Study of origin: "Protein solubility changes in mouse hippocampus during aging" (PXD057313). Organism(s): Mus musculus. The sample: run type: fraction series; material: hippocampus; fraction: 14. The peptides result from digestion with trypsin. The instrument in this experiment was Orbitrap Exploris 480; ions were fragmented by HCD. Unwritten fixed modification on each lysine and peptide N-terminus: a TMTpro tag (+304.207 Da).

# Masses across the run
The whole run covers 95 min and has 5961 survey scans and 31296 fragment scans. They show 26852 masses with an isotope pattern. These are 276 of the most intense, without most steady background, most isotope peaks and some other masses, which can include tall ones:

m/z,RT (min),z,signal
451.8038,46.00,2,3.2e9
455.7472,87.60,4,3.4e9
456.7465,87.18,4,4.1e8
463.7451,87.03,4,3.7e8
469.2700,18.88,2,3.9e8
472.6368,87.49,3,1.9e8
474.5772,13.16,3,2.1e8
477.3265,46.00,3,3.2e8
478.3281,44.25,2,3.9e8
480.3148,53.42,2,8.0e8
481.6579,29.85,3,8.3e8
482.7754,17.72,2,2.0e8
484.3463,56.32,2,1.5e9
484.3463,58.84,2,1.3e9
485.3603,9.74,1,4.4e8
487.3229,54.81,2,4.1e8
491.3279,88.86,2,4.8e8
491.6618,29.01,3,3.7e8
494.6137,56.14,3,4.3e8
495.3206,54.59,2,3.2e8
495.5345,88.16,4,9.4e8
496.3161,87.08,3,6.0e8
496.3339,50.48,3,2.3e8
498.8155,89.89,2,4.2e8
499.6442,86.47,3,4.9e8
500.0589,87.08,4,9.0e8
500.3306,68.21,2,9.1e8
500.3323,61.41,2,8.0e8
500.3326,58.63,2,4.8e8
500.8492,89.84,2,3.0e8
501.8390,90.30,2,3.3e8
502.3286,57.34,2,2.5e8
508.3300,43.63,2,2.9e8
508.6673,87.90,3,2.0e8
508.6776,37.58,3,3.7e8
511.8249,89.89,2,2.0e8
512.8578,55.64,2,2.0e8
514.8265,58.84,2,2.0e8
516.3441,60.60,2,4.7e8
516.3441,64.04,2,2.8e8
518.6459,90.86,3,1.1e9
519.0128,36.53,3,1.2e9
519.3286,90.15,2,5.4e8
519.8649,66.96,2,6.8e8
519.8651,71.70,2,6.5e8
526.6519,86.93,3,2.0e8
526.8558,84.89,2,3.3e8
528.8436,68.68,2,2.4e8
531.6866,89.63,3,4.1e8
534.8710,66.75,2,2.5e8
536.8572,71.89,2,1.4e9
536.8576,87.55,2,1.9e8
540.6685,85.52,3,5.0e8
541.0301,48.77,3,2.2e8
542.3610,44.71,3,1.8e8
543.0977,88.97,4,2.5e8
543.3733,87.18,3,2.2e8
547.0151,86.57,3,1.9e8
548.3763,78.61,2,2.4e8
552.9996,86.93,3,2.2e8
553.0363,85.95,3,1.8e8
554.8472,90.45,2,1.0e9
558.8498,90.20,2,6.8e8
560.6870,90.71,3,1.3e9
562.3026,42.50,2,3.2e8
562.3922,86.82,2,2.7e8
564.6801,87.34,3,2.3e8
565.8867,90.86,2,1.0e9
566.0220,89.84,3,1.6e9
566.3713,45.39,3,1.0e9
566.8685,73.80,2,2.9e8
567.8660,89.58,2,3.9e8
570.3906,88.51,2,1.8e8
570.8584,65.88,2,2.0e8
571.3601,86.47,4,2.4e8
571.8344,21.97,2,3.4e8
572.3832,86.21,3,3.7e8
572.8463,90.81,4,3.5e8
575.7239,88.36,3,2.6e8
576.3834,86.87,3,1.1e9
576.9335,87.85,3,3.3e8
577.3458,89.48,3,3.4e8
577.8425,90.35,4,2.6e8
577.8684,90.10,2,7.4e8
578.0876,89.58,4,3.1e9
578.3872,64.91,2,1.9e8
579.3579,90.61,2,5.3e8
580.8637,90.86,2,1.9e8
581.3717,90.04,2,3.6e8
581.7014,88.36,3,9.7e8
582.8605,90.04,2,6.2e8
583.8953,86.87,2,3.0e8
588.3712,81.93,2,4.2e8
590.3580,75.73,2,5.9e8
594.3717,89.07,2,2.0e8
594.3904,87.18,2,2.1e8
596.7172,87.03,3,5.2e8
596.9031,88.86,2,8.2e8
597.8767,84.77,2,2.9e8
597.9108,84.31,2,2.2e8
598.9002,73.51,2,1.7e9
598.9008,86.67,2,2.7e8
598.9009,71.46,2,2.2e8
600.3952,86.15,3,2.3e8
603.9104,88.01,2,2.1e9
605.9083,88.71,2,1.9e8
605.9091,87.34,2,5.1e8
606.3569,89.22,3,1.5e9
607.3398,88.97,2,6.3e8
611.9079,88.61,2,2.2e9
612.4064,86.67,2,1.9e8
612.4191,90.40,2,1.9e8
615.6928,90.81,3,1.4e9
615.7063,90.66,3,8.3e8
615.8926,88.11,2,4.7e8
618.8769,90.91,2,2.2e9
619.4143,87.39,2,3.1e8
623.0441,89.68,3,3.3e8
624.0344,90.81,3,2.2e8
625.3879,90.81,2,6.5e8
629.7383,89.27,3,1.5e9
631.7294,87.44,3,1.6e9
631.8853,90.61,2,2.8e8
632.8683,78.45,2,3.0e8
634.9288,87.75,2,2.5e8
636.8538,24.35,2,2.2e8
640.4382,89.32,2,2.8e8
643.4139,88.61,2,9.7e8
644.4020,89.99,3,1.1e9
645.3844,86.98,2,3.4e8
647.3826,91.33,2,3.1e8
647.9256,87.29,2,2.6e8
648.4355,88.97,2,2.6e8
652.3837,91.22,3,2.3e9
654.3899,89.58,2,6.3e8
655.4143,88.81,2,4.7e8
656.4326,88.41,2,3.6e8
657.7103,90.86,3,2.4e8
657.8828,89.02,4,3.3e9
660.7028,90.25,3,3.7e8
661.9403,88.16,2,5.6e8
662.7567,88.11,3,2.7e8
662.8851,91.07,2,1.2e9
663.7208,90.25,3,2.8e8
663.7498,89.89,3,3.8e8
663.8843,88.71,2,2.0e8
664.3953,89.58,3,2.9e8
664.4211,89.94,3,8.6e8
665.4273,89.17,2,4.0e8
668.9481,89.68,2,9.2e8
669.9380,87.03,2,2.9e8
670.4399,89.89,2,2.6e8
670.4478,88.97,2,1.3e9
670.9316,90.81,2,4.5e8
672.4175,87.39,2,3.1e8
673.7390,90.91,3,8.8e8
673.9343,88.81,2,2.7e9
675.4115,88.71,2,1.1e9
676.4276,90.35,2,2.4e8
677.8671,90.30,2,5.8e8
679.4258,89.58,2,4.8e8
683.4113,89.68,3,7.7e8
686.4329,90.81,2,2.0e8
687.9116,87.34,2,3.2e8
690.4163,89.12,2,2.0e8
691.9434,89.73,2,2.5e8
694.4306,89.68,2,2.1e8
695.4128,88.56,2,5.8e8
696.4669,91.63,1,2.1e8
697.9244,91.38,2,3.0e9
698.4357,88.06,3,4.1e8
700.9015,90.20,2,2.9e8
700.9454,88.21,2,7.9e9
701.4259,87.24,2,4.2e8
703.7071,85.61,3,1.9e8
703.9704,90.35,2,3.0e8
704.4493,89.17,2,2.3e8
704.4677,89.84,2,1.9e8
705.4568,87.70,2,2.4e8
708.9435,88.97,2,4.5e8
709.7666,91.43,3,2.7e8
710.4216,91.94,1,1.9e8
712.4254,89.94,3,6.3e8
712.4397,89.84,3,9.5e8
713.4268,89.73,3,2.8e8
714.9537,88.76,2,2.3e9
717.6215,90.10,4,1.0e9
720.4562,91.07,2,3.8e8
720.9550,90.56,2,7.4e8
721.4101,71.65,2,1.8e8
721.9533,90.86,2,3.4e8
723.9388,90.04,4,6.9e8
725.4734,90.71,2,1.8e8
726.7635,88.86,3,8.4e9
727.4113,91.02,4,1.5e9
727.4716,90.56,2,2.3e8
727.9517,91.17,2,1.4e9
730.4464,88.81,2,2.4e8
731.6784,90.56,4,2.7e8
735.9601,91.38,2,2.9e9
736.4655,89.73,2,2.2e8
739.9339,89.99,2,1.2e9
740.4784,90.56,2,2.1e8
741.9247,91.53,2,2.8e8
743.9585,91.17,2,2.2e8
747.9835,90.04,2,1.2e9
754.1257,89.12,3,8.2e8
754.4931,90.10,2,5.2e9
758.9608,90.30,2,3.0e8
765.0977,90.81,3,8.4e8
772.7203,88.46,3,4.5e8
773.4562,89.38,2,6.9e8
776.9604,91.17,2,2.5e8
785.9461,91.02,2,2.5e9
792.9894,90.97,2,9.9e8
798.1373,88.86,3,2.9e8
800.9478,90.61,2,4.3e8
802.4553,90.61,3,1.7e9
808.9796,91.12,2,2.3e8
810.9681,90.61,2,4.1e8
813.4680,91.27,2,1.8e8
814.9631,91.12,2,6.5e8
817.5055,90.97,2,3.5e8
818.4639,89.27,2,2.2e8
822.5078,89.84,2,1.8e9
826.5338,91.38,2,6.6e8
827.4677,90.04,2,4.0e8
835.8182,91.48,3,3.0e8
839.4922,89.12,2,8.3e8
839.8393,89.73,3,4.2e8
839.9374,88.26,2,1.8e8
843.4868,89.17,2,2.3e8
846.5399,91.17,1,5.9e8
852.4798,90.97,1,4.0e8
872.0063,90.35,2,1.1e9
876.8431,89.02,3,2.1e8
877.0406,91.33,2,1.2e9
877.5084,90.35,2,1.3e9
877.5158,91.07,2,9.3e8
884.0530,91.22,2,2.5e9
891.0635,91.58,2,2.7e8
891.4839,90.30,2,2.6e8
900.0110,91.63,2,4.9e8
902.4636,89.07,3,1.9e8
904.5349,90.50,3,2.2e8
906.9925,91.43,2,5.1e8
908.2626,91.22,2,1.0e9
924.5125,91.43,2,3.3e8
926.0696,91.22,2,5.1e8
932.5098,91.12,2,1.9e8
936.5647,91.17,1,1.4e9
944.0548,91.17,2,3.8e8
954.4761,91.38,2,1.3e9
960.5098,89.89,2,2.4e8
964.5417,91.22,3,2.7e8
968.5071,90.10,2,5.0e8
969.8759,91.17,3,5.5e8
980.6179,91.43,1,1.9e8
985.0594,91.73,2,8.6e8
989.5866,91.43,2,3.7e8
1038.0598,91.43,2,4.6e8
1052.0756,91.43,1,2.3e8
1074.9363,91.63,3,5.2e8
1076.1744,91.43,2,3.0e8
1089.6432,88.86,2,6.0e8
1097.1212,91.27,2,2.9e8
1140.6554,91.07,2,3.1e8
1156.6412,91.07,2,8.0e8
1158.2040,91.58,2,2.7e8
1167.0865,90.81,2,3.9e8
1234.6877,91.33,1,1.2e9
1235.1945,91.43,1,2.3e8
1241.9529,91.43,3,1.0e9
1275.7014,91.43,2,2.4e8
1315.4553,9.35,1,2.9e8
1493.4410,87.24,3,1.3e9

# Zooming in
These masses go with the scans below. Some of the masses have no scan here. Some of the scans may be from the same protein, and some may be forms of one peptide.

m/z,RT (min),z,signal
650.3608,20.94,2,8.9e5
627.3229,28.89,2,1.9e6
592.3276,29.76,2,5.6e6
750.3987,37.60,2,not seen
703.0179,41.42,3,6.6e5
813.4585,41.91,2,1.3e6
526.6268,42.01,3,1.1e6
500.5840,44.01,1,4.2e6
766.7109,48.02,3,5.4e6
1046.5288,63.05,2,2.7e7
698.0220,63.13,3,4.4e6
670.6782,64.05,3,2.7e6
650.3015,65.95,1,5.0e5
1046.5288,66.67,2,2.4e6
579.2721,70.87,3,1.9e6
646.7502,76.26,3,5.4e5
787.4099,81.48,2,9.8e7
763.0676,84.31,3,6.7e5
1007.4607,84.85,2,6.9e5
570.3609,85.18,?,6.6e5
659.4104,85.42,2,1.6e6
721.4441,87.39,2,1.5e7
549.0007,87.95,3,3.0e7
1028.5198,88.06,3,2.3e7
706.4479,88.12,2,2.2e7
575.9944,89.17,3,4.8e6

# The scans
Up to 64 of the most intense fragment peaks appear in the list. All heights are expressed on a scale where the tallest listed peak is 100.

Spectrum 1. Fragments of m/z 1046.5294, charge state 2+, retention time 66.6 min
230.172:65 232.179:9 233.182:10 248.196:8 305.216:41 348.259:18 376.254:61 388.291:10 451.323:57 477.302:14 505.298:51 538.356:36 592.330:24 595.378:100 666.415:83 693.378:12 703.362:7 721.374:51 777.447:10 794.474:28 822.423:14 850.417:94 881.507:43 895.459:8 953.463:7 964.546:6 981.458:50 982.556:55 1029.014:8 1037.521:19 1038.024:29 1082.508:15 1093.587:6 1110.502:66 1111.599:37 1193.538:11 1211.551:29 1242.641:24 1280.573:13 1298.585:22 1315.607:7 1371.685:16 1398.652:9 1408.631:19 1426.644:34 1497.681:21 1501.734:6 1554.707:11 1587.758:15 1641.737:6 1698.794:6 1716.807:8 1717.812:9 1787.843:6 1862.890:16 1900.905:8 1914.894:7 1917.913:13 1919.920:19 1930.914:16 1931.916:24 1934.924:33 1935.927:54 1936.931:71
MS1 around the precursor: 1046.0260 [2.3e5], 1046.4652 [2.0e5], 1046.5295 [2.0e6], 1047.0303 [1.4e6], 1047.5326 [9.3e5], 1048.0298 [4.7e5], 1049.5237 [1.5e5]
Peptide call: AESEEMETSQAGSK 99%
Protein: Heat shock 70 kDa protein 4 (Hspa4, Q61316)
Explained peaks: 305.216 (whole tag), 348.259 (a1), 376.254 (b1), 451.323 (y1), 477.302 (a2), 505.298 (b2), 538.356 (y2), 592.330 (b3), 595.378 (y3), 666.415 (y4), 693.378 (a4), 703.362 (b4-H2O), 721.374 (b4), 777.447 (y5-NH3), 794.474 (y5), 822.423 (a5), 850.417 (b5), 881.507 (y6), 953.463 (a6), 964.546 (y7-H2O), 981.458 (b6), 982.556 (y7), 1037.521 (precursor-H2O 2+), 1038.024 (precursor-NH3 2+), 1082.508 (a7), 1093.587 (y8-H2O), 1110.502 (b7), 1111.599 (y8), 1193.538 (b8-H2O), 1211.551 (b8), 1242.641 (y9), 1280.573 (b9-H2O), 1298.585 (b9), 1371.685 (y10), 1398.652 (a10), 1408.631 (b10-H2O), 1426.644 (b10), 1497.681 (b11), 1554.707 (b12), 1587.758 (y12), 1641.737 (b13), 1698.794 (y13-H2O), 1716.807 (y13), 1717.812 (y13 isotope)

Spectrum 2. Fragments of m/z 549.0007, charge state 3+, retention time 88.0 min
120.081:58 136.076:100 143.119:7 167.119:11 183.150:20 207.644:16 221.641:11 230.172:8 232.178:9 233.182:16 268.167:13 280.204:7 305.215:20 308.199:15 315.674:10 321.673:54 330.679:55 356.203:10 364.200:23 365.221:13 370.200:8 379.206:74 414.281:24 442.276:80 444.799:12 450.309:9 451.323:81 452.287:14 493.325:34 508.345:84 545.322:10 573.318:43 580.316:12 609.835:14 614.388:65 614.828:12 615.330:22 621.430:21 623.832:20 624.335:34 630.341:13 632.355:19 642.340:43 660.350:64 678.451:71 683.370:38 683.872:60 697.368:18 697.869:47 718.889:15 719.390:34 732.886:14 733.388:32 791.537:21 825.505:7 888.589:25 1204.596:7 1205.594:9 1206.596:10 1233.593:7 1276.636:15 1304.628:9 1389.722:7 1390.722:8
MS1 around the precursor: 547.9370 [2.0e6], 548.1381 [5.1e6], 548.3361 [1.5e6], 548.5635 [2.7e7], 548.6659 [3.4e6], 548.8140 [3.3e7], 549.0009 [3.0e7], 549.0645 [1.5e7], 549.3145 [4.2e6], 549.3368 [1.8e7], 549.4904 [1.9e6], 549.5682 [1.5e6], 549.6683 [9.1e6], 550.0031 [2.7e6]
Peptide call: HMSPPLGLGK 99%
Protein: Voltage-dependent N-type calcium channel subunit alpha-1B (Cacna1b, O55017)
Explained peaks: 221.641 (b1 2+), 268.167 (PLG internal), 305.215 (whole tag), 308.199 (PPL internal), 321.673 (b3-H2O 2+), 330.679 (b3 2+), 365.221 (PPLG internal), 370.200 (b4-H2O 2+), 379.206 (b4 2+), 414.281 (a1), 442.276 (b1), 444.799 (y6 2+), 451.323 (y1), 493.325 (y7 2+), 508.345 (y2), 545.322 (a2), 573.318 (b2), 621.430 (y3), 632.355 (a3), 642.340 (b3-H2O), 660.350 (b3), 678.451 (y4), 791.537 (y5), 888.589 (y6)

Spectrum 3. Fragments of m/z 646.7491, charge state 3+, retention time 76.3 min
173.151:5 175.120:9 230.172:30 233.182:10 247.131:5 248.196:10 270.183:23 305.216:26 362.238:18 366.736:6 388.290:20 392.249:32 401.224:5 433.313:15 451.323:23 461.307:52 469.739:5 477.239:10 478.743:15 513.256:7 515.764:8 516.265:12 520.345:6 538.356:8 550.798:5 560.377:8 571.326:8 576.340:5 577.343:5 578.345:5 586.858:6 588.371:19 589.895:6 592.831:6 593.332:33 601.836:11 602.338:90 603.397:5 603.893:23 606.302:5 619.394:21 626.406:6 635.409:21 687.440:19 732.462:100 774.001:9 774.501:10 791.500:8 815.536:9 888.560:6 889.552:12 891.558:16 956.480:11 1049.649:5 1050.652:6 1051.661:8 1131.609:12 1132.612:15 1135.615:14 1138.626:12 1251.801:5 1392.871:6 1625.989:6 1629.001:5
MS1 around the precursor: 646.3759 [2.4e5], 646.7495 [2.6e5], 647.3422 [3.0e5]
Peptide call: SPVVSKPPSK 99%
Protein: TATA element modulatory factor (Tmf1, B9EKI3)
Explained peaks: 305.216 (whole tag), 366.736 (y4 2+), 392.249 (b1), 433.313 (y1-H2O), 451.323 (y1), 461.307 (a2), 520.345 (y2-H2O), 538.356 (y2), 560.377 (a3), 588.371 (b3), 603.893 (b6 2+), 626.406 (y6 2+), 635.409 (y3), 687.440 (b4), 732.462 (y4), 774.001 (y9 2+), 774.501 (y9 2+ isotope), 815.536 (PVVSK internal), 1251.801 (y6)

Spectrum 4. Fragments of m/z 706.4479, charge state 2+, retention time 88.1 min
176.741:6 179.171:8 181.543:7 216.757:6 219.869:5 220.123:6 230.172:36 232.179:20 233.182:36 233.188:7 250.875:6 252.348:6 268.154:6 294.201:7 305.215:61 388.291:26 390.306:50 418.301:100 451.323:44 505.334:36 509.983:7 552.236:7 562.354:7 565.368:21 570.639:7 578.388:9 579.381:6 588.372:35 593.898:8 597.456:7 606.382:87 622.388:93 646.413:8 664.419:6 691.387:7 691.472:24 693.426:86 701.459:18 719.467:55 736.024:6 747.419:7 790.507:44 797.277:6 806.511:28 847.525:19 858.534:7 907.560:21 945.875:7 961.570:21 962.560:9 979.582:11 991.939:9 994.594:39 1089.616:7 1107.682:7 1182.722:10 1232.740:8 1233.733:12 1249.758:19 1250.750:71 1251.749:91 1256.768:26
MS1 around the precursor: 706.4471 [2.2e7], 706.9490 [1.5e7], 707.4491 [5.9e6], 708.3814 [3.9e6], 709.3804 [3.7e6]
Peptide call: LSTIAGNK 99%
Protein: Rho GTPase-activating protein 32 (Arhgap32, Q811P8)
Explained peaks: 305.215 (whole tag), 390.306 (a1), 418.301 (b1), 451.323 (y1), 505.334 (b2), 565.368 (y2), 578.388 (a3), 588.372 (b3-H2O), 606.382 (b3), 622.388 (y3), 691.472 (a4), 693.426 (y4), 701.459 (b4-H2O), 719.467 (b4), 790.507 (b5), 806.511 (y5), 847.525 (b6), 907.560 (y6), 961.570 (b7), 994.594 (y7)

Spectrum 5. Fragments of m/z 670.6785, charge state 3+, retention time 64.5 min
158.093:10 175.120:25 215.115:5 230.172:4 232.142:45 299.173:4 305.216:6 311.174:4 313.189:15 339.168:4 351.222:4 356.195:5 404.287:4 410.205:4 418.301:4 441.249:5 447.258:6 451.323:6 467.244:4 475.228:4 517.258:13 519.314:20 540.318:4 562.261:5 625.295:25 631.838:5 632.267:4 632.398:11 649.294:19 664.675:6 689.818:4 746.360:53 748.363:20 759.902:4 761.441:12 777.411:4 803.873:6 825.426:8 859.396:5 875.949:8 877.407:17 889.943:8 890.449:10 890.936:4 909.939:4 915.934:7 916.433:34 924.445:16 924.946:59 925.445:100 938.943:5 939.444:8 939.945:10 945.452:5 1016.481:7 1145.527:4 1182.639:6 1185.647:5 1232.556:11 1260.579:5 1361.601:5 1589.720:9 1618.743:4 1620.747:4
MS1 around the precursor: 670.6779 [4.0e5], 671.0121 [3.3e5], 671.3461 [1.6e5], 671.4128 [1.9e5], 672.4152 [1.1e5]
Peptide call: VDLESEREVSSNEGR 99%
Protein: Ras-related protein Rap-2a (Rap2a, Q80ZJ1)
Explained peaks: 158.093 (y1-NH3), 175.120 (y1), 215.115 (y2-NH3), 232.142 (y2), 305.216 (whole tag), 404.287 (b1), 475.228 (y4), 517.258 (y9 2+), 519.314 (b2), 562.261 (y5), 625.295 (y11 2+), 631.838 (b8 2+), 632.267 (y6-NH3), 632.398 (b3), 649.294 (y6), 664.675 (precursor-H2O 3+), 689.818 (y12 2+), 746.360 (y13 2+), 748.363 (y7), 761.441 (b4), 803.873 (y14 2+), 825.426 (b12 2+), 859.396 (y8-H2O), 877.407 (y8), 889.943 (b13 2+), 890.449 (b13 2+ isotope), 909.939 (b14-NH3 2+), 1016.481 (y9-NH3), 1145.527 (y10-NH3), 1232.556 (y11-NH3), 1361.601 (y12-NH3), 1589.720 (y14-NH3)

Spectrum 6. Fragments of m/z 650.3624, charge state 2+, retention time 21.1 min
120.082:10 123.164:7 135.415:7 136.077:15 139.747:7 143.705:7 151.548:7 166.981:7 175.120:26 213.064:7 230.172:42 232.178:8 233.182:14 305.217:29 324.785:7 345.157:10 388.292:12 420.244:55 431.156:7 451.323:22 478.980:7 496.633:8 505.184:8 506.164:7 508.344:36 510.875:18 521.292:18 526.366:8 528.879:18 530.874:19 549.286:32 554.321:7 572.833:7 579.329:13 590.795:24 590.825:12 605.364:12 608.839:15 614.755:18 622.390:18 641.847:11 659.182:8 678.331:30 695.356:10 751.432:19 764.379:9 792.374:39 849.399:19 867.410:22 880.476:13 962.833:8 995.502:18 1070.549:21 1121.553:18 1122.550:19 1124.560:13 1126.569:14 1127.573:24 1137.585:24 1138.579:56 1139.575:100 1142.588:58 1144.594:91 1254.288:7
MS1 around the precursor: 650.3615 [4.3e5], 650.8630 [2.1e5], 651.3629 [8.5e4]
Peptide call: DSGNNGK 30%
Protein: Protocadherin beta 15 (Pcdhb15, Q91Y04), if the peptide is right
Explained peaks: 305.217 (whole tag), 420.244 (b1), 451.323 (y1), 508.344 (y2), 605.364 (y3-NH3), 622.390 (y3), 641.847 (precursor-NH3 2+), 678.331 (b4), 792.374 (b5), 849.399 (b6), 880.476 (y6)

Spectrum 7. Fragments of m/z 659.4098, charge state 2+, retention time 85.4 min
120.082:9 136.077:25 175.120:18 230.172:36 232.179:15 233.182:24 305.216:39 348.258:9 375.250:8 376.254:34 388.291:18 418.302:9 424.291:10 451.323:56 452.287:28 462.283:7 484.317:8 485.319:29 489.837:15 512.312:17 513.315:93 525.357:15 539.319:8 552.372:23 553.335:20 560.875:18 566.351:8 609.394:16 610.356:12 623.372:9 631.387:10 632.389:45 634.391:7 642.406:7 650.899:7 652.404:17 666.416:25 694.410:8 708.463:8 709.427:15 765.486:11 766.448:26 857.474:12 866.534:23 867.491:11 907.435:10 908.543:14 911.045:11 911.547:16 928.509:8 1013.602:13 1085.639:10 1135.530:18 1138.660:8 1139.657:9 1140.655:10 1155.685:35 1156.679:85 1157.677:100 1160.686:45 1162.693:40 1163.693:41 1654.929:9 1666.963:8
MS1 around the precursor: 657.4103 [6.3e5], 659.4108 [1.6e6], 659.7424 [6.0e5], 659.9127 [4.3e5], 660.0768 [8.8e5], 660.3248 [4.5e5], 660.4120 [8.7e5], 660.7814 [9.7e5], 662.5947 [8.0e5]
Peptide call: FSAVGTK 99%
Protein: Early growth response protein 4 (Egr4, Q9WUF2)
Explained peaks: 120.082 (immonium F), 305.216 (whole tag), 424.291 (a1), 451.323 (y1), 452.287 (b1), 539.319 (b2), 552.372 (y2), 609.394 (y3), 610.356 (b3), 650.899 (precursor-NH3 2+), 708.463 (y4), 709.427 (b4), 766.448 (b5), 866.534 (y6), 867.491 (b6)

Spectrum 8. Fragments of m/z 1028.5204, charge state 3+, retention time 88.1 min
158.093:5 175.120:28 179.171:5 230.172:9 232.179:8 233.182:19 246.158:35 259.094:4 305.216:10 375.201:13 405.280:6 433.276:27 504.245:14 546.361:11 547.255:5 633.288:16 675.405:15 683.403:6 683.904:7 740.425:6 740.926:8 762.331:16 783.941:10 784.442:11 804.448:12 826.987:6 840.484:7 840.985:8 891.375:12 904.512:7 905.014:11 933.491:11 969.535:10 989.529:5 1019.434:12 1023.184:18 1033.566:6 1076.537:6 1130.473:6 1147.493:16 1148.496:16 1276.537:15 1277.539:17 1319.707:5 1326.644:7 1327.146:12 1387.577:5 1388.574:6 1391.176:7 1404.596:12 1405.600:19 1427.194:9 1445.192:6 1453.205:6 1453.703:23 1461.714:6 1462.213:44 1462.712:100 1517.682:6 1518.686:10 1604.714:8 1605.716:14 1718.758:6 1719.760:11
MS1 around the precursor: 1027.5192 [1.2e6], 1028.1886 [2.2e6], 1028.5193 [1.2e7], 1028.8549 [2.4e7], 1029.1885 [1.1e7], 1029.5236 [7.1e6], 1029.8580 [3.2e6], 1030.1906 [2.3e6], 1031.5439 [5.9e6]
Peptide call: QLEEEKNSLQEQQEEEEEAR 99%
Protein: Myosin-10 (Myh10, Q61879)
Explained peaks: 158.093 (y1-NH3), 175.120 (y1), 246.158 (y2), 259.094 (EE internal), 305.216 (whole tag), 375.201 (y3), 405.280 (a1), 433.276 (b1), 504.245 (y4), 546.361 (b2), 633.288 (y5), 675.405 (b3), 683.403 (b6 2+), 683.904 (b6 2+ isotope), 740.425 (b7 2+), 740.926 (b7 2+ isotope), 762.331 (y6), 783.941 (b8 2+), 784.442 (b8 2+ isotope), 804.448 (b4), 840.484 (b9 2+), 840.985 (b9 2+ isotope), 891.375 (y7), 904.512 (b10 2+), 905.014 (b10 2+ isotope), 933.491 (b5), 1019.434 (y8), 1130.473 (y9-NH3), 1147.493 (y9), 1148.496 (y9 isotope), 1276.537 (y10), 1277.539 (y10 isotope), 1387.577 (y11-NH3), 1388.574 (y11-NH3 isotope), 1404.596 (y11), 1405.600 (y11 isotope), 1517.682 (y12), 1518.686 (y12 isotope), 1604.714 (y13), 1605.716 (y13 isotope), 1718.758 (y14), 1719.760 (y14 isotope)

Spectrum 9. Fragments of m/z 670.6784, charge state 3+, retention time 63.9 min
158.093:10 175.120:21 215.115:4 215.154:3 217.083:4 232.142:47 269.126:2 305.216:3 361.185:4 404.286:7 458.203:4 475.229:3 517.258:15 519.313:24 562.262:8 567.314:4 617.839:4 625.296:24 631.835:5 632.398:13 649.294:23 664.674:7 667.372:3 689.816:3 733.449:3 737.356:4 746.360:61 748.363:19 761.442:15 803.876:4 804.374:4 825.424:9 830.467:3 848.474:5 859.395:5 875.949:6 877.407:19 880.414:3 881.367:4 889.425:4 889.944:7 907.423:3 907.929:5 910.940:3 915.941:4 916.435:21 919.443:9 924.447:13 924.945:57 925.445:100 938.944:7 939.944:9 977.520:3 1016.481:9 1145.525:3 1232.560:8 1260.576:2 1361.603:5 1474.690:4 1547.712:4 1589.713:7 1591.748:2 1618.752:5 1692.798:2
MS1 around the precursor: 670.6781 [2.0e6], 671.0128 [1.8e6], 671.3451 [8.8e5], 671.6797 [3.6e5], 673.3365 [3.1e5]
Same precursor as scan 5. Recurring here: that scan's y6, y7, y8, y9 2+, y11 2+, y12 2+, y13 2+ and y14 2+.
Peptide call: VDLESEREVSSNEGR 99%
Protein: Ras-related protein Rap-2a (Rap2a, Q80ZJ1)
Explained peaks: 158.093 (y1-NH3), 175.120 (y1), 215.115 (y2-NH3), 217.083 (ES internal), 232.142 (y2), 305.216 (whole tag), 361.185 (y3), 404.286 (b1), 458.203 (y4-NH3), 475.229 (y4), 517.258 (y9 2+), 519.313 (b2), 562.262 (y5), 567.314 (b7 2+), 625.296 (y11 2+), 631.835 (b8 2+), 632.398 (b3), 649.294 (y6), 664.674 (precursor-H2O 3+), 689.816 (y12 2+), 733.449 (a4), 737.356 (y13-H2O 2+), 746.360 (y13 2+), 748.363 (y7), 761.442 (b4), 803.876 (y14 2+), 804.374 (y14 2+ isotope), 825.424 (b12 2+), 830.467 (b5-H2O), 848.474 (b5), 859.395 (y8-H2O), 877.407 (y8), 889.944 (b13 2+), 977.520 (b6), 1016.481 (y9-NH3), 1145.525 (y10-NH3), 1232.560 (y11-NH3), 1361.603 (y12-NH3), 1474.690 (y13-NH3), 1589.713 (y14-NH3)

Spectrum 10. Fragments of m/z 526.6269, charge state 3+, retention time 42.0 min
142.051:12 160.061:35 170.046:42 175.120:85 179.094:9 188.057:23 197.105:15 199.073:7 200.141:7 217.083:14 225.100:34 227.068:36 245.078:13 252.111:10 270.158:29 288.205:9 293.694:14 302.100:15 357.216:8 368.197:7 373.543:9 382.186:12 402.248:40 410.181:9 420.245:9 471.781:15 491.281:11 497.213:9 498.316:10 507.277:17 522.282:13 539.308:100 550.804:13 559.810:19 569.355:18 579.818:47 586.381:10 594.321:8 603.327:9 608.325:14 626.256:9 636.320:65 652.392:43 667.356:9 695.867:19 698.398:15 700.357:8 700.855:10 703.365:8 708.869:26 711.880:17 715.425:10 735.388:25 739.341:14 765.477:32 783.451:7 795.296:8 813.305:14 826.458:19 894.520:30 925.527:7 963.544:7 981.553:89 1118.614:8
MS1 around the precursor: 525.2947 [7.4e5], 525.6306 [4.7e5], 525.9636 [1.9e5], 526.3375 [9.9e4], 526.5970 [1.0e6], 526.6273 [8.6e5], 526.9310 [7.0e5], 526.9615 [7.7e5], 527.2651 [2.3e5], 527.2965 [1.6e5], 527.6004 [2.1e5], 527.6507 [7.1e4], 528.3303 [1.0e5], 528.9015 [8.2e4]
Peptide call: DSEVQEAALRR 99%
Protein: TATA element modulatory factor (Tmf1, B9EKI3)
Explained peaks: 175.120 (y1), 293.694 (y5 2+), 420.245 (b1), 471.781 (y8 2+), 498.316 (y4-NH3), 507.277 (b2), 569.355 (y5-NH3), 579.818 (y10 2+), 586.381 (y5), 608.325 (a3), 636.320 (b3), 698.398 (y6-NH3), 715.425 (y6), 735.388 (b4), 826.458 (y7-NH3), 925.527 (y8-NH3)

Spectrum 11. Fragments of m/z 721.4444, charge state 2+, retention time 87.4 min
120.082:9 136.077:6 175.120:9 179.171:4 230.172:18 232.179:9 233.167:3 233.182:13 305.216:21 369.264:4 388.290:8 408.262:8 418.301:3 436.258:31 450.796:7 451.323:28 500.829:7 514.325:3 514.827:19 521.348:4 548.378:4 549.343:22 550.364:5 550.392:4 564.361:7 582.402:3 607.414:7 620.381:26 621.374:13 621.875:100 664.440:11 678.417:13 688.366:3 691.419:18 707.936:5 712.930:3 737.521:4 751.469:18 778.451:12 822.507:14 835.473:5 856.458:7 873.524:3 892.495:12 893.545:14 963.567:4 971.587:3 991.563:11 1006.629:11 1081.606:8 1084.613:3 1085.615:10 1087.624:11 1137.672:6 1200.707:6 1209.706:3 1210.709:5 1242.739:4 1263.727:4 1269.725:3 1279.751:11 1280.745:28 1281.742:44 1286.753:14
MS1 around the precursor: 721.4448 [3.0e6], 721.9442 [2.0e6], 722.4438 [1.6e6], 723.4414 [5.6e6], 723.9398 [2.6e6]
Peptide call: MLAASGGVK 99%
Protein: Serine/threonine-protein kinase TBK1 (Tbk1, Q9WUN2)
Explained peaks: 305.216 (whole tag), 408.262 (a1), 436.258 (b1), 451.323 (y1), 521.348 (a2), 549.343 (b2), 550.392 (y2), 607.414 (y3), 620.381 (b3), 664.440 (y4), 691.419 (b4), 712.930 (precursor-NH3 2+), 751.469 (y5), 778.451 (b5), 822.507 (y6), 835.473 (b6), 892.495 (b7), 893.545 (y7), 963.567 (a8), 991.563 (b8), 1006.629 (y8)

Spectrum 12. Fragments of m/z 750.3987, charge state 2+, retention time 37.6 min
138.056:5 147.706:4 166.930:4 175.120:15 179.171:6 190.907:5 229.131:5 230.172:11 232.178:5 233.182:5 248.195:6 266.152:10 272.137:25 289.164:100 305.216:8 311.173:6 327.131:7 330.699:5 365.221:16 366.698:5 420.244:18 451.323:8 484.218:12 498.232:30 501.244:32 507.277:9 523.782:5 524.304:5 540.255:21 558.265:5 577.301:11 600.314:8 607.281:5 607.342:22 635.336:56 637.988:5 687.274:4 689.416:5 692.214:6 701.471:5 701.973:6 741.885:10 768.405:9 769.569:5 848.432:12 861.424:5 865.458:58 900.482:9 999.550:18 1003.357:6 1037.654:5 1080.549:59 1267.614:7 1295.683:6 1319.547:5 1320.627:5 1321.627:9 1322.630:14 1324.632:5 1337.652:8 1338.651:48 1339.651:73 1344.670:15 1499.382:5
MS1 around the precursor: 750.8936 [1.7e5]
Peptide call: DSQPPAVPDNR 99%
Protein: Pericentriolar material 1 protein (Pcm1, Q9R0L6)
Explained peaks: 175.120 (y1), 266.152 (PPA internal), 272.137 (y2-NH3), 289.164 (y2), 305.216 (whole tag), 327.131 (PDN internal), 365.221 (PPAV internal), 420.244 (b1), 484.218 (y4-NH3), 501.244 (y4), 507.277 (b2), 577.301 (PPAVPD internal), 600.314 (y5), 607.342 (a3), 635.336 (b3), 741.885 (precursor-NH3 2+), 768.405 (y7), 848.432 (y8-NH3), 865.458 (y8), 900.482 (b6), 999.550 (b7), 1080.549 (y10)

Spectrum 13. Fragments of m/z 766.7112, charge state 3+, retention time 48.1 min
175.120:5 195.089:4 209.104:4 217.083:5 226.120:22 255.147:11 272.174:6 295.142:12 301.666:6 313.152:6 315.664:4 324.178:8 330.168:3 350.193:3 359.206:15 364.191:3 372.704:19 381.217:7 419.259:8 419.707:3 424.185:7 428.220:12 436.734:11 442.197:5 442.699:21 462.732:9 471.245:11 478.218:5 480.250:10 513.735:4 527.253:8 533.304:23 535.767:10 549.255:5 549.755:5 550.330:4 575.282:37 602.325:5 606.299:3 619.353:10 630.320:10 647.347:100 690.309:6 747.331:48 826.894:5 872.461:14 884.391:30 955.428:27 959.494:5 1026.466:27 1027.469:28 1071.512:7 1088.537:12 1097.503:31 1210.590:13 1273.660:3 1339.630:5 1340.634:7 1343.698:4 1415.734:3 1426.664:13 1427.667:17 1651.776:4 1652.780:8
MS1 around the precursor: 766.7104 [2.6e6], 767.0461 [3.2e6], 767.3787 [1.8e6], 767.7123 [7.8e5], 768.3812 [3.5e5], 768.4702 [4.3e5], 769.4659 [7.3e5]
Peptide call: NNNPQSELAAAHGDSESPR 99%
Protein: Sorbin and SH3 domain-containing protein 1 (Sorbs1, Q62417)
Explained peaks: 175.120 (y1), 195.089 (HG internal), 209.104 (AH internal), 217.083 (SE internal), 226.120 (PQ internal), 255.147 (y2-NH3), 272.174 (y2), 295.142 (PQS-H2O internal), 313.152 (PQS internal), 330.168 (SEL internal), 359.206 (y3), 419.259 (b1), 442.197 (PQSE internal), 442.699 (y8 2+), 478.218 (y9 2+), 513.735 (y10 2+), 533.304 (b2), 549.255 (y11 2+), 549.755 (y11 2+ isotope), 575.282 (y5), 619.353 (a3), 630.320 (b3-NH3), 647.347 (b3), 690.309 (y6), 747.331 (y7), 872.461 (b5), 884.391 (y8), 955.428 (y9), 959.494 (b6), 1026.466 (y10), 1027.469 (y10 isotope), 1071.512 (b7-NH3), 1088.537 (b7), 1097.503 (y11), 1210.590 (y12), 1339.630 (y13), 1340.634 (y13 isotope), 1343.698 (b10), 1426.664 (y14), 1427.667 (y14 isotope), 1651.776 (y16)

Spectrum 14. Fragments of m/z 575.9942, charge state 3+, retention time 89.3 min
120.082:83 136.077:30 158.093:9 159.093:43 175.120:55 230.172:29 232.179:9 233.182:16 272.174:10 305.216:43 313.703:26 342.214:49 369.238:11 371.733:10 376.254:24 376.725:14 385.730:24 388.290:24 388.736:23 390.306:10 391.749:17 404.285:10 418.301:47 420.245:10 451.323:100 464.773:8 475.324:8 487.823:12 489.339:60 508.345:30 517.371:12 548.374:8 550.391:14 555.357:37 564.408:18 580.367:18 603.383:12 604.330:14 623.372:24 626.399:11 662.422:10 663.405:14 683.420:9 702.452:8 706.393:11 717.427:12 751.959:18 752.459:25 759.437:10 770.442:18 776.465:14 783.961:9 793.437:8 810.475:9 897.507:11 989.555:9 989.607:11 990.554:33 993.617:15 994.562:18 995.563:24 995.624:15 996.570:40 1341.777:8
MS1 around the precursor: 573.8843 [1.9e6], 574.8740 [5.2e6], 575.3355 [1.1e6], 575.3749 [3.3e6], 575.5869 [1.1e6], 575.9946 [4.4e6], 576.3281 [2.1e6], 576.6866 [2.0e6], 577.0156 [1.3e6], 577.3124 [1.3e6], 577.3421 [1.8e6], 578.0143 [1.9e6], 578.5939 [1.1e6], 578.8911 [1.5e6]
Peptide call: ALHGSWFDGK 99%
Protein: Inner nuclear membrane protein Man1 (Lemd3, Q9WU40)
Explained peaks: 120.082 (immonium F), 159.093 (immonium W), 305.216 (whole tag), 313.703 (b3 2+), 342.214 (b4 2+), 376.254 (b1), 376.725 (b5-H2O 2+), 385.730 (b5 2+), 451.323 (y1), 489.339 (b2), 508.345 (y2), 623.372 (y3), 626.399 (b3), 683.420 (b4)

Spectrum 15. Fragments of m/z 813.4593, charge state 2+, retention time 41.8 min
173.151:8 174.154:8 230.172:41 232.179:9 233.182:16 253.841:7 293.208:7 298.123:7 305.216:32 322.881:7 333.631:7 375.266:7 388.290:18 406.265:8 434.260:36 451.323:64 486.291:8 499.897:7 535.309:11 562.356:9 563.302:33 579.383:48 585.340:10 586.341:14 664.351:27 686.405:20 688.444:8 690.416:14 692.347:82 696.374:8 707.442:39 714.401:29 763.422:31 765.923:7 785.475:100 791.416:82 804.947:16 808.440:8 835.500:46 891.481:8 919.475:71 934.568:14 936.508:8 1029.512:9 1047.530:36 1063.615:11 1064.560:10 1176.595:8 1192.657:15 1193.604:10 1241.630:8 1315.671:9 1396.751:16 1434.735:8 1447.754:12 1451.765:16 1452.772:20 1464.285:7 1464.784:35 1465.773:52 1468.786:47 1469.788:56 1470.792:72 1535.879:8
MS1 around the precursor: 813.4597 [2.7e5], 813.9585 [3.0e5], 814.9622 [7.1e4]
Peptide call: EEEVQQQK 99%
Protein: FAS-associated factor 2 (Faf2, Q3TDN2)
Explained peaks: 305.216 (whole tag), 406.265 (a1), 434.260 (b1), 451.323 (y1), 535.309 (a2), 562.356 (y2-NH3), 563.302 (b2), 579.383 (y2), 664.351 (a3), 690.416 (y3-NH3), 692.347 (b3), 707.442 (y3), 763.422 (a4), 791.416 (b4), 804.947 (precursor-NH3 2+), 835.500 (y4), 891.481 (a5), 919.475 (b5), 934.568 (y5), 1047.530 (b6), 1063.615 (y6), 1192.657 (y7)

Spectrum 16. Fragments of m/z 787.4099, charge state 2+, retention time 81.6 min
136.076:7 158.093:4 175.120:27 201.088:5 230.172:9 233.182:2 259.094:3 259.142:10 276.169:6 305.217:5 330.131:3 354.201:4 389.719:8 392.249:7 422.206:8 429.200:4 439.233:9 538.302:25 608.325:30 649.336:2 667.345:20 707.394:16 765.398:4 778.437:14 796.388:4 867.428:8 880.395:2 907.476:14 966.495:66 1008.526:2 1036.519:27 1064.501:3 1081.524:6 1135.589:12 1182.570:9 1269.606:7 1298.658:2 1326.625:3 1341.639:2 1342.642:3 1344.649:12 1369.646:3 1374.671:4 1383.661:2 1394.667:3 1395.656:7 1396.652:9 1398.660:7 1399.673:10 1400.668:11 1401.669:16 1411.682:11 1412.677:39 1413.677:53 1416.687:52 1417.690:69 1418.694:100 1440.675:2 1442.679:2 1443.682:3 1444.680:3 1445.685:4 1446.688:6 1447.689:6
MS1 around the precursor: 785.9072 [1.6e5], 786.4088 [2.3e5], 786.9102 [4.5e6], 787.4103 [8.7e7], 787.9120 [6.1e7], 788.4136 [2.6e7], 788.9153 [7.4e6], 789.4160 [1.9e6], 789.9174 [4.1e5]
Peptide call: STDVAEEVYTR 99%
Protein: Guanine deaminase (Gda, Q9R111)
Explained peaks: 136.076 (immonium Y), 158.093 (y1-NH3), 175.120 (y1), 201.088 (AE internal), 259.094 (EE internal), 259.142 (y2-NH3), 276.169 (y2), 305.217 (whole tag), 330.131 (AEE internal), 392.249 (b1), 422.206 (y3-NH3), 429.200 (VAEE internal), 439.233 (y3), 538.302 (y4), 608.325 (b3), 649.336 (y5-H2O), 667.345 (y5), 707.394 (b4), 778.437 (b5), 796.388 (y6), 867.428 (y7), 907.476 (b6), 966.495 (y8), 1008.526 (a7), 1036.519 (b7), 1064.501 (y9-NH3), 1081.524 (y9), 1135.589 (b8), 1182.570 (y10), 1298.658 (b9)

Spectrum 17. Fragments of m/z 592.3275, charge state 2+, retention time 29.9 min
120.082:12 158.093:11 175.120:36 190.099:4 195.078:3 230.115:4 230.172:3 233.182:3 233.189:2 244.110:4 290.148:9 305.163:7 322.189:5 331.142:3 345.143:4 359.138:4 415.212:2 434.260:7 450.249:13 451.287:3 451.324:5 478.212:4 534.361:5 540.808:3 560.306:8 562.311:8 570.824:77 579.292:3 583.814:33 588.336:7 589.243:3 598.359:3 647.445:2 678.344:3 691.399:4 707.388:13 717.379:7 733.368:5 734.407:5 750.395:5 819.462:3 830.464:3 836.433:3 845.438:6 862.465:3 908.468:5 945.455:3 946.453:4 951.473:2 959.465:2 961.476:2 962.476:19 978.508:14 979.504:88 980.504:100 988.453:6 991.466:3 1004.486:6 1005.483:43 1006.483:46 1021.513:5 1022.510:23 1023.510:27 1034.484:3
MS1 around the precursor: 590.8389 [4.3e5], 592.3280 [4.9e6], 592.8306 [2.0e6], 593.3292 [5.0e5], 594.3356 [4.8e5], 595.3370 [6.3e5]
Peptide call: TSSPGGAFR 40%
Protein: Small conductance calcium-activated potassium channel protein 2 (Kcnn2, P58390), if the peptide is right
Explained peaks: 120.082 (immonium F), 158.093 (y1-NH3), 175.120 (y1), 305.163 (y2-NH3), 322.189 (y2), 450.249 (y4), 583.814 (precursor-NH3 2+), 734.407 (b5), 862.465 (b7)

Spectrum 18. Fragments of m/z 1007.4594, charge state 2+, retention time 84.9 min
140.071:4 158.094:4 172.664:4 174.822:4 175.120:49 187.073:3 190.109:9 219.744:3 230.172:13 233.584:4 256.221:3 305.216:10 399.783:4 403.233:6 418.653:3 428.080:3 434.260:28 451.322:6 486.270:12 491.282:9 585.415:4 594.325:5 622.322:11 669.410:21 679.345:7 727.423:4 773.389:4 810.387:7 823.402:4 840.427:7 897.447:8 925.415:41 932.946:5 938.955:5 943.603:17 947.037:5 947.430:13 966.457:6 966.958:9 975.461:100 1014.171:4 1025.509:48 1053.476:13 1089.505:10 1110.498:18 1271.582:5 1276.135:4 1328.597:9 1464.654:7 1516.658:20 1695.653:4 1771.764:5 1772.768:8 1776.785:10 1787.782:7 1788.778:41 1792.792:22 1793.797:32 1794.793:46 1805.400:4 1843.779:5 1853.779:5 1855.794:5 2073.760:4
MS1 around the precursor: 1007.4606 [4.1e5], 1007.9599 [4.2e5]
Peptide call: EGMGMDQGPQEM[Oxidation]IDR 99%
Protein: MAP kinase-activating death domain protein (Madd, Q80U28)
Explained peaks: 158.094 (y1-NH3), 175.120 (y1), 305.216 (whole tag), 403.233 (y3), 434.260 (b1), 486.270 (y4-CH4SO), 491.282 (b2), 594.325 (a3), 622.322 (b3), 679.345 (b4), 810.387 (b5), 840.427 (y7-CH4SO), 897.447 (y8-CH4SO), 925.415 (b6), 975.461 (precursor-CH4SO 2+), 1025.509 (y9-CH4SO), 1053.476 (b7), 1089.505 (y9), 1110.498 (b8), 1271.582 (y11-CH4SO), 1328.597 (y12-CH4SO), 1464.654 (b11), 1516.658 (y14-CH4SO)

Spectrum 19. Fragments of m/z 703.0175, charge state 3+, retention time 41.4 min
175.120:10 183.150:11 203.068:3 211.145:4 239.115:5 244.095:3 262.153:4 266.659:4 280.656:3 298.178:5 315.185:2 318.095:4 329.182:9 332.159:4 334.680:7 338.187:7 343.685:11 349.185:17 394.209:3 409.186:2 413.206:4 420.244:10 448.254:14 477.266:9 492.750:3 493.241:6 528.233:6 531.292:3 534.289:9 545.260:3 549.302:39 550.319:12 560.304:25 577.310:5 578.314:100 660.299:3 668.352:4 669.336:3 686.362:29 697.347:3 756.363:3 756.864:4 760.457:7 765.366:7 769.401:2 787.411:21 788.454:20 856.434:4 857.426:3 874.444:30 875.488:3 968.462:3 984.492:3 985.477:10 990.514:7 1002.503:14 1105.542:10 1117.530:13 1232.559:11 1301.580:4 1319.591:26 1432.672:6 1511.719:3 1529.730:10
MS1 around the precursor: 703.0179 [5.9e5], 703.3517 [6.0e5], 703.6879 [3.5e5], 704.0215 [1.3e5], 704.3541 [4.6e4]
Peptide call: DGTPLSDDQSTHTVSSR 99%
Protein: Inactive tyrosine-protein kinase 7 (Ptk7, Q8BKG3)
Explained peaks: 175.120 (y1), 183.150 (PL-CO internal), 203.068 (SD internal), 211.145 (PL internal), 239.115 (TH internal), 244.095 (DQ internal), 262.153 (y2), 298.178 (PLS internal), 318.095 (SDD internal), 332.159 (y3-NH3), 334.680 (y6-H2O 2+), 338.187 (HTV internal), 343.685 (y6 2+), 349.185 (y3), 394.209 (y7 2+), 413.206 (PLSD internal), 420.244 (b1), 448.254 (y4), 477.266 (b2), 492.750 (y9-H2O 2+), 493.241 (y9-NH3 2+), 528.233 (PLSDD internal), 531.292 (y5-H2O), 549.302 (y5), 550.319 (a3), 560.304 (b3-H2O), 578.314 (b3), 660.299 (y12 2+), 668.352 (y6-H2O), 669.336 (y6-NH3), 686.362 (y6), 697.347 (precursor-NH3 3+), 756.363 (y14-H2O 2+), 756.864 (y14-H2O 2+ isotope), 760.457 (a5), 765.366 (y14 2+), 769.401 (y7-H2O), 787.411 (y7), 788.454 (b5), 856.434 (y8-H2O), 874.444 (y8), 875.488 (b6), 984.492 (y9-H2O), 985.477 (y9-NH3), 990.514 (b7), 1002.503 (y9), 1105.542 (b8), 1117.530 (y10), 1232.559 (y11), 1301.580 (y12-H2O), 1319.591 (y12), 1432.672 (y13), 1511.719 (y14-H2O), 1529.730 (y14)

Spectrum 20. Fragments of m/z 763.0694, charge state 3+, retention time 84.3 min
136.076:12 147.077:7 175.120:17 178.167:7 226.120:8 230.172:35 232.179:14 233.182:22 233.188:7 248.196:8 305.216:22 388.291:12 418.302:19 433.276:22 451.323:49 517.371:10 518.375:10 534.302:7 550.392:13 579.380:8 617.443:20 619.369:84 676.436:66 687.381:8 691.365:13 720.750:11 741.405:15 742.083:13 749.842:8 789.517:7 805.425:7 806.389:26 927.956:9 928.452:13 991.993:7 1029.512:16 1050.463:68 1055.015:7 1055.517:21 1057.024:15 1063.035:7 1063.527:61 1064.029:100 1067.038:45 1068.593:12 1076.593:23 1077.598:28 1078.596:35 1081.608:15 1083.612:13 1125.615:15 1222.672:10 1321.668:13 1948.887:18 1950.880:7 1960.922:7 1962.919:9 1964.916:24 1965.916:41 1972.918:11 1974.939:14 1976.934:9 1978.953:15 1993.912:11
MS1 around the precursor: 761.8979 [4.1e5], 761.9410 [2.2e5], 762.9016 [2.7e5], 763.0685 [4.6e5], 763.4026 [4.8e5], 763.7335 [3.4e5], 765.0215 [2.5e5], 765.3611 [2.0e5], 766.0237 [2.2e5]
Peptide call: QEEDEDYRELPQK 99%
Protein: Zinc finger protein 512 (Znf512, Q69Z99)
Explained peaks: 136.076 (immonium Y), 305.216 (whole tag), 433.276 (b1), 451.323 (y1), 579.380 (y2), 619.369 (y7 2+), 676.436 (y3), 691.365 (b3), 741.405 (y9 2+), 749.842 (b9 2+), 789.517 (y4), 806.389 (b4), 927.956 (y12 2+), 928.452 (y12 2+ isotope), 1050.463 (b6)

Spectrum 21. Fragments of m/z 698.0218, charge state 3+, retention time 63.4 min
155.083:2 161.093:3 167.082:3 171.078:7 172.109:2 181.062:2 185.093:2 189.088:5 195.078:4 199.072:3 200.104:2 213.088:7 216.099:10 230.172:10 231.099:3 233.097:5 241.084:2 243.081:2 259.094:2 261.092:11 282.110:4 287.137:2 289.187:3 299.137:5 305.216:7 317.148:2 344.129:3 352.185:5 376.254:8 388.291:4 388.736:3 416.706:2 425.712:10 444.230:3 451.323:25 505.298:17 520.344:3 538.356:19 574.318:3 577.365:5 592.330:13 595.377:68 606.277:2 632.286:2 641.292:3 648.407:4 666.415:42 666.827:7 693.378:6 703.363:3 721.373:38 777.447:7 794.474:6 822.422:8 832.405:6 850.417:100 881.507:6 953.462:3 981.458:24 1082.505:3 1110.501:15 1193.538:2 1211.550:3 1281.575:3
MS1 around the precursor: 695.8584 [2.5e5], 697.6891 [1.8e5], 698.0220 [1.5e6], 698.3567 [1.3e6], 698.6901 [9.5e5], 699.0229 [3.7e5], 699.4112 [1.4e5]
Same neutral mass as scan 1, at another charge, but 3 min earlier. The peaks in common include scan 1's b7, b8, y1, y2, y3, y4, y5 and y6.
Peptide call: AESEEMETSQAGSK 99%
Protein: Heat shock 70 kDa protein 4 (Hspa4, Q61316)
Explained peaks: 161.093 (TS-CO internal), 171.078 (TS-H2O internal), 172.109 (QA-CO internal), 189.088 (TS internal), 200.104 (QA internal), 213.088 (ET-H2O internal), 216.099 (SQ internal), 231.099 (ET internal), 233.097 (EM-CO internal), 241.084 (EE-H2O internal), 243.081 (EM-H2O internal), 259.094 (EE internal), 261.092 (EM internal), 287.137 (SQA internal), 289.187 (y3-H2O 2+), 299.137 (TSQ-H2O internal), 305.216 (whole tag), 317.148 (TSQ internal), 376.254 (b1), 388.736 (y5-H2O 2+), 451.323 (y1), 505.298 (b2), 520.344 (y2-H2O), 538.356 (y2), 574.318 (b3-H2O), 577.365 (y3-H2O), 592.330 (b3), 595.377 (y3), 648.407 (y4-H2O), 666.415 (y4), 693.378 (a4), 703.363 (b4-H2O), 721.373 (b4), 777.447 (y5-NH3), 794.474 (y5), 822.422 (a5), 832.405 (b5-H2O), 850.417 (b5), 881.507 (y6), 953.462 (a6), 981.458 (b6), 1082.505 (a7), 1110.501 (b7), 1193.538 (b8-H2O), 1211.550 (b8)

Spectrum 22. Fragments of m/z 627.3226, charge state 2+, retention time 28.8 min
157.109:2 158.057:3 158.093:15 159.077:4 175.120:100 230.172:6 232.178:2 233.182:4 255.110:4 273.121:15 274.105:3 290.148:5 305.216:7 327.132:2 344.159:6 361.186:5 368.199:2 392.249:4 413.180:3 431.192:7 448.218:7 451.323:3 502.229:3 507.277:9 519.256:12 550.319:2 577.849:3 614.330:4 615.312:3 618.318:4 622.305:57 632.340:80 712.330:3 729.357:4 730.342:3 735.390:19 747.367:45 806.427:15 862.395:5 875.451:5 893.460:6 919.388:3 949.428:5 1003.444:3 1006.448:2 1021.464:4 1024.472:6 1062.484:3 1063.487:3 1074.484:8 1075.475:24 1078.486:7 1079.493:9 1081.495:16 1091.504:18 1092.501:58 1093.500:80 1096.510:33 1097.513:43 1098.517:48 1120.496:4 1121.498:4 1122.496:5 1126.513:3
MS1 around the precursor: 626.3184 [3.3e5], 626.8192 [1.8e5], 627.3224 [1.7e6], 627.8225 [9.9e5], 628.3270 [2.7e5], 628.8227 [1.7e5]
Peptide call: SDDIASADR 99%
Protein: CaM kinase-like vesicle-associated protein (Camkv, Q3UHL1)
Explained peaks: 157.109 (y1-H2O), 158.093 (y1-NH3), 159.077 (AS internal), 175.120 (y1), 273.121 (y2-NH3), 274.105 (SAD internal), 290.148 (y2), 305.216 (whole tag), 344.159 (y3-NH3), 361.186 (y3), 392.249 (b1), 431.192 (y4-NH3), 448.218 (y4), 502.229 (y5-NH3), 507.277 (b2), 519.256 (y5), 614.330 (y6-H2O), 615.312 (y6-NH3), 618.318 (precursor-H2O 2+), 622.305 (b3), 632.340 (y6), 729.357 (y7-H2O), 730.342 (y7-NH3), 735.390 (b4), 747.367 (y7), 806.427 (b5), 862.395 (y8), 875.451 (b6-H2O), 893.460 (b6)

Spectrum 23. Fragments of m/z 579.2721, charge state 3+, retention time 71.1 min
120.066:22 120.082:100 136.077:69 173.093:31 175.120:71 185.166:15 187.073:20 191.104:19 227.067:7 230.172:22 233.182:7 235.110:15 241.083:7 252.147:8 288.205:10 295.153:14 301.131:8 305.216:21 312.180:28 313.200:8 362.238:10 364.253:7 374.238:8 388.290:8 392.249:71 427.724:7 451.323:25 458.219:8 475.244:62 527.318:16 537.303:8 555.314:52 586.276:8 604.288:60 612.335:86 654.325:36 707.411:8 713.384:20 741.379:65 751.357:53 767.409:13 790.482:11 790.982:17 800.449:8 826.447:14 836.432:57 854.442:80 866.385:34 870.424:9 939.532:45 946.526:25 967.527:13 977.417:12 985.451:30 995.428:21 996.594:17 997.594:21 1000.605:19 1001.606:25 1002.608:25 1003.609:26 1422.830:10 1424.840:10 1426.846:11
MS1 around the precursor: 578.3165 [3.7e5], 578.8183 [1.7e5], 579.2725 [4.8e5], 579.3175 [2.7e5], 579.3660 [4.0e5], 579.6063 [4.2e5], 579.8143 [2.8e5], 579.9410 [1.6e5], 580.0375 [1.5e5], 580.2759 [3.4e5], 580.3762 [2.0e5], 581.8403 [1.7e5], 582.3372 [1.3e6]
Peptide call: SYGEEDFEYHR 99%
Protein: Anion exchange protein 2 (Slc4a2, P13808)
Explained peaks: 120.082 (immonium F), 136.077 (immonium Y), 175.120 (y1), 187.073 (GE internal), 295.153 (y2-NH3), 301.131 (YH internal), 305.216 (whole tag), 312.180 (y2), 364.253 (a1), 392.249 (b1), 458.219 (y3-NH3), 475.244 (y3), 527.318 (a2), 537.303 (b2-H2O), 555.314 (b2), 586.276 (y4-H2O), 604.288 (y4), 612.335 (b3), 713.384 (a4), 741.379 (b4), 751.357 (y5), 866.385 (y6), 870.424 (b5), 977.417 (y7-H2O), 985.451 (b6), 995.428 (y7)

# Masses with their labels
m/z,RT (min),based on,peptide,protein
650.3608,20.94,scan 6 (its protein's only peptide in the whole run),DSGNNGK (only a guess),"Pcdhb15, if the peptide is right (rests on one peptide)"
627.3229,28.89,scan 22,SDDIASADR,Camkv
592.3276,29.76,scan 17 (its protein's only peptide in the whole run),TSSPGGAFR (only a guess),"Kcnn2, if the peptide is right (rests on one peptide)"
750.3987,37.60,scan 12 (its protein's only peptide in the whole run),DSQPPAVPDNR,Pcm1 (rests on one peptide)
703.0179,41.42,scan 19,DGTPLSDDQSTHTVSSR,Ptk7
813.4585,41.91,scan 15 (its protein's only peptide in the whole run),EEEVQQQK,Faf2 (rests on one peptide)
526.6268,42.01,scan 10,DSEVQEAALRR,Tmf1
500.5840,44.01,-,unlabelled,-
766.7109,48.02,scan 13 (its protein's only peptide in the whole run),NNNPQSELAAAHGDSESPR,Sorbs1 (rests on one peptide)
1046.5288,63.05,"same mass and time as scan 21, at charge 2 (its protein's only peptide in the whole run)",AESEEMETSQAGSK,Hspa4 (rests on one peptide)
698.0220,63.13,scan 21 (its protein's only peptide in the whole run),AESEEMETSQAGSK,Hspa4 (rests on one peptide)
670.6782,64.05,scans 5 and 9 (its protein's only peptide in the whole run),VDLESEREVSSNEGR,Rap2a (rests on one peptide)
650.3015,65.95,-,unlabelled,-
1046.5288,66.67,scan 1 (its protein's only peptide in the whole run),AESEEMETSQAGSK,Hspa4 (rests on one peptide)
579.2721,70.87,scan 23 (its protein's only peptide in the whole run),SYGEEDFEYHR,Slc4a2 (rests on one peptide)
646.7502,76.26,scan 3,SPVVSKPPSK,Tmf1
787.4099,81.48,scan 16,STDVAEEVYTR,Gda
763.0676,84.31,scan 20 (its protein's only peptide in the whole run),QEEDEDYRELPQK,Znf512 (rests on one peptide)
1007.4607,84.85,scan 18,EGMGMDQGPQEM[Oxidation]IDR,Madd
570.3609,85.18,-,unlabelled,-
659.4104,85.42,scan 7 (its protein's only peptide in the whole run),FSAVGTK,Egr4 (rests on one peptide)
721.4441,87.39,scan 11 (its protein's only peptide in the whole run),MLAASGGVK,Tbk1 (rests on one peptide)
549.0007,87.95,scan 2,HMSPPLGLGK,Cacna1b
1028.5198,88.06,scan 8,QLEEEKNSLQEQQEEEEEAR,Myh10
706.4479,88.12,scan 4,LSTIAGNK,Arhgap32
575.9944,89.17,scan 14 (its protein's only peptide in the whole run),ALHGSWFDGK,Lemd3 (rests on one peptide)

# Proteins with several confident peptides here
- Scans 3 and 10: 2 peptides of TATA element modulatory factor (Tmf1, B9EKI3). These scans cover residues 112-121 and 676-686 of its 1091 residues.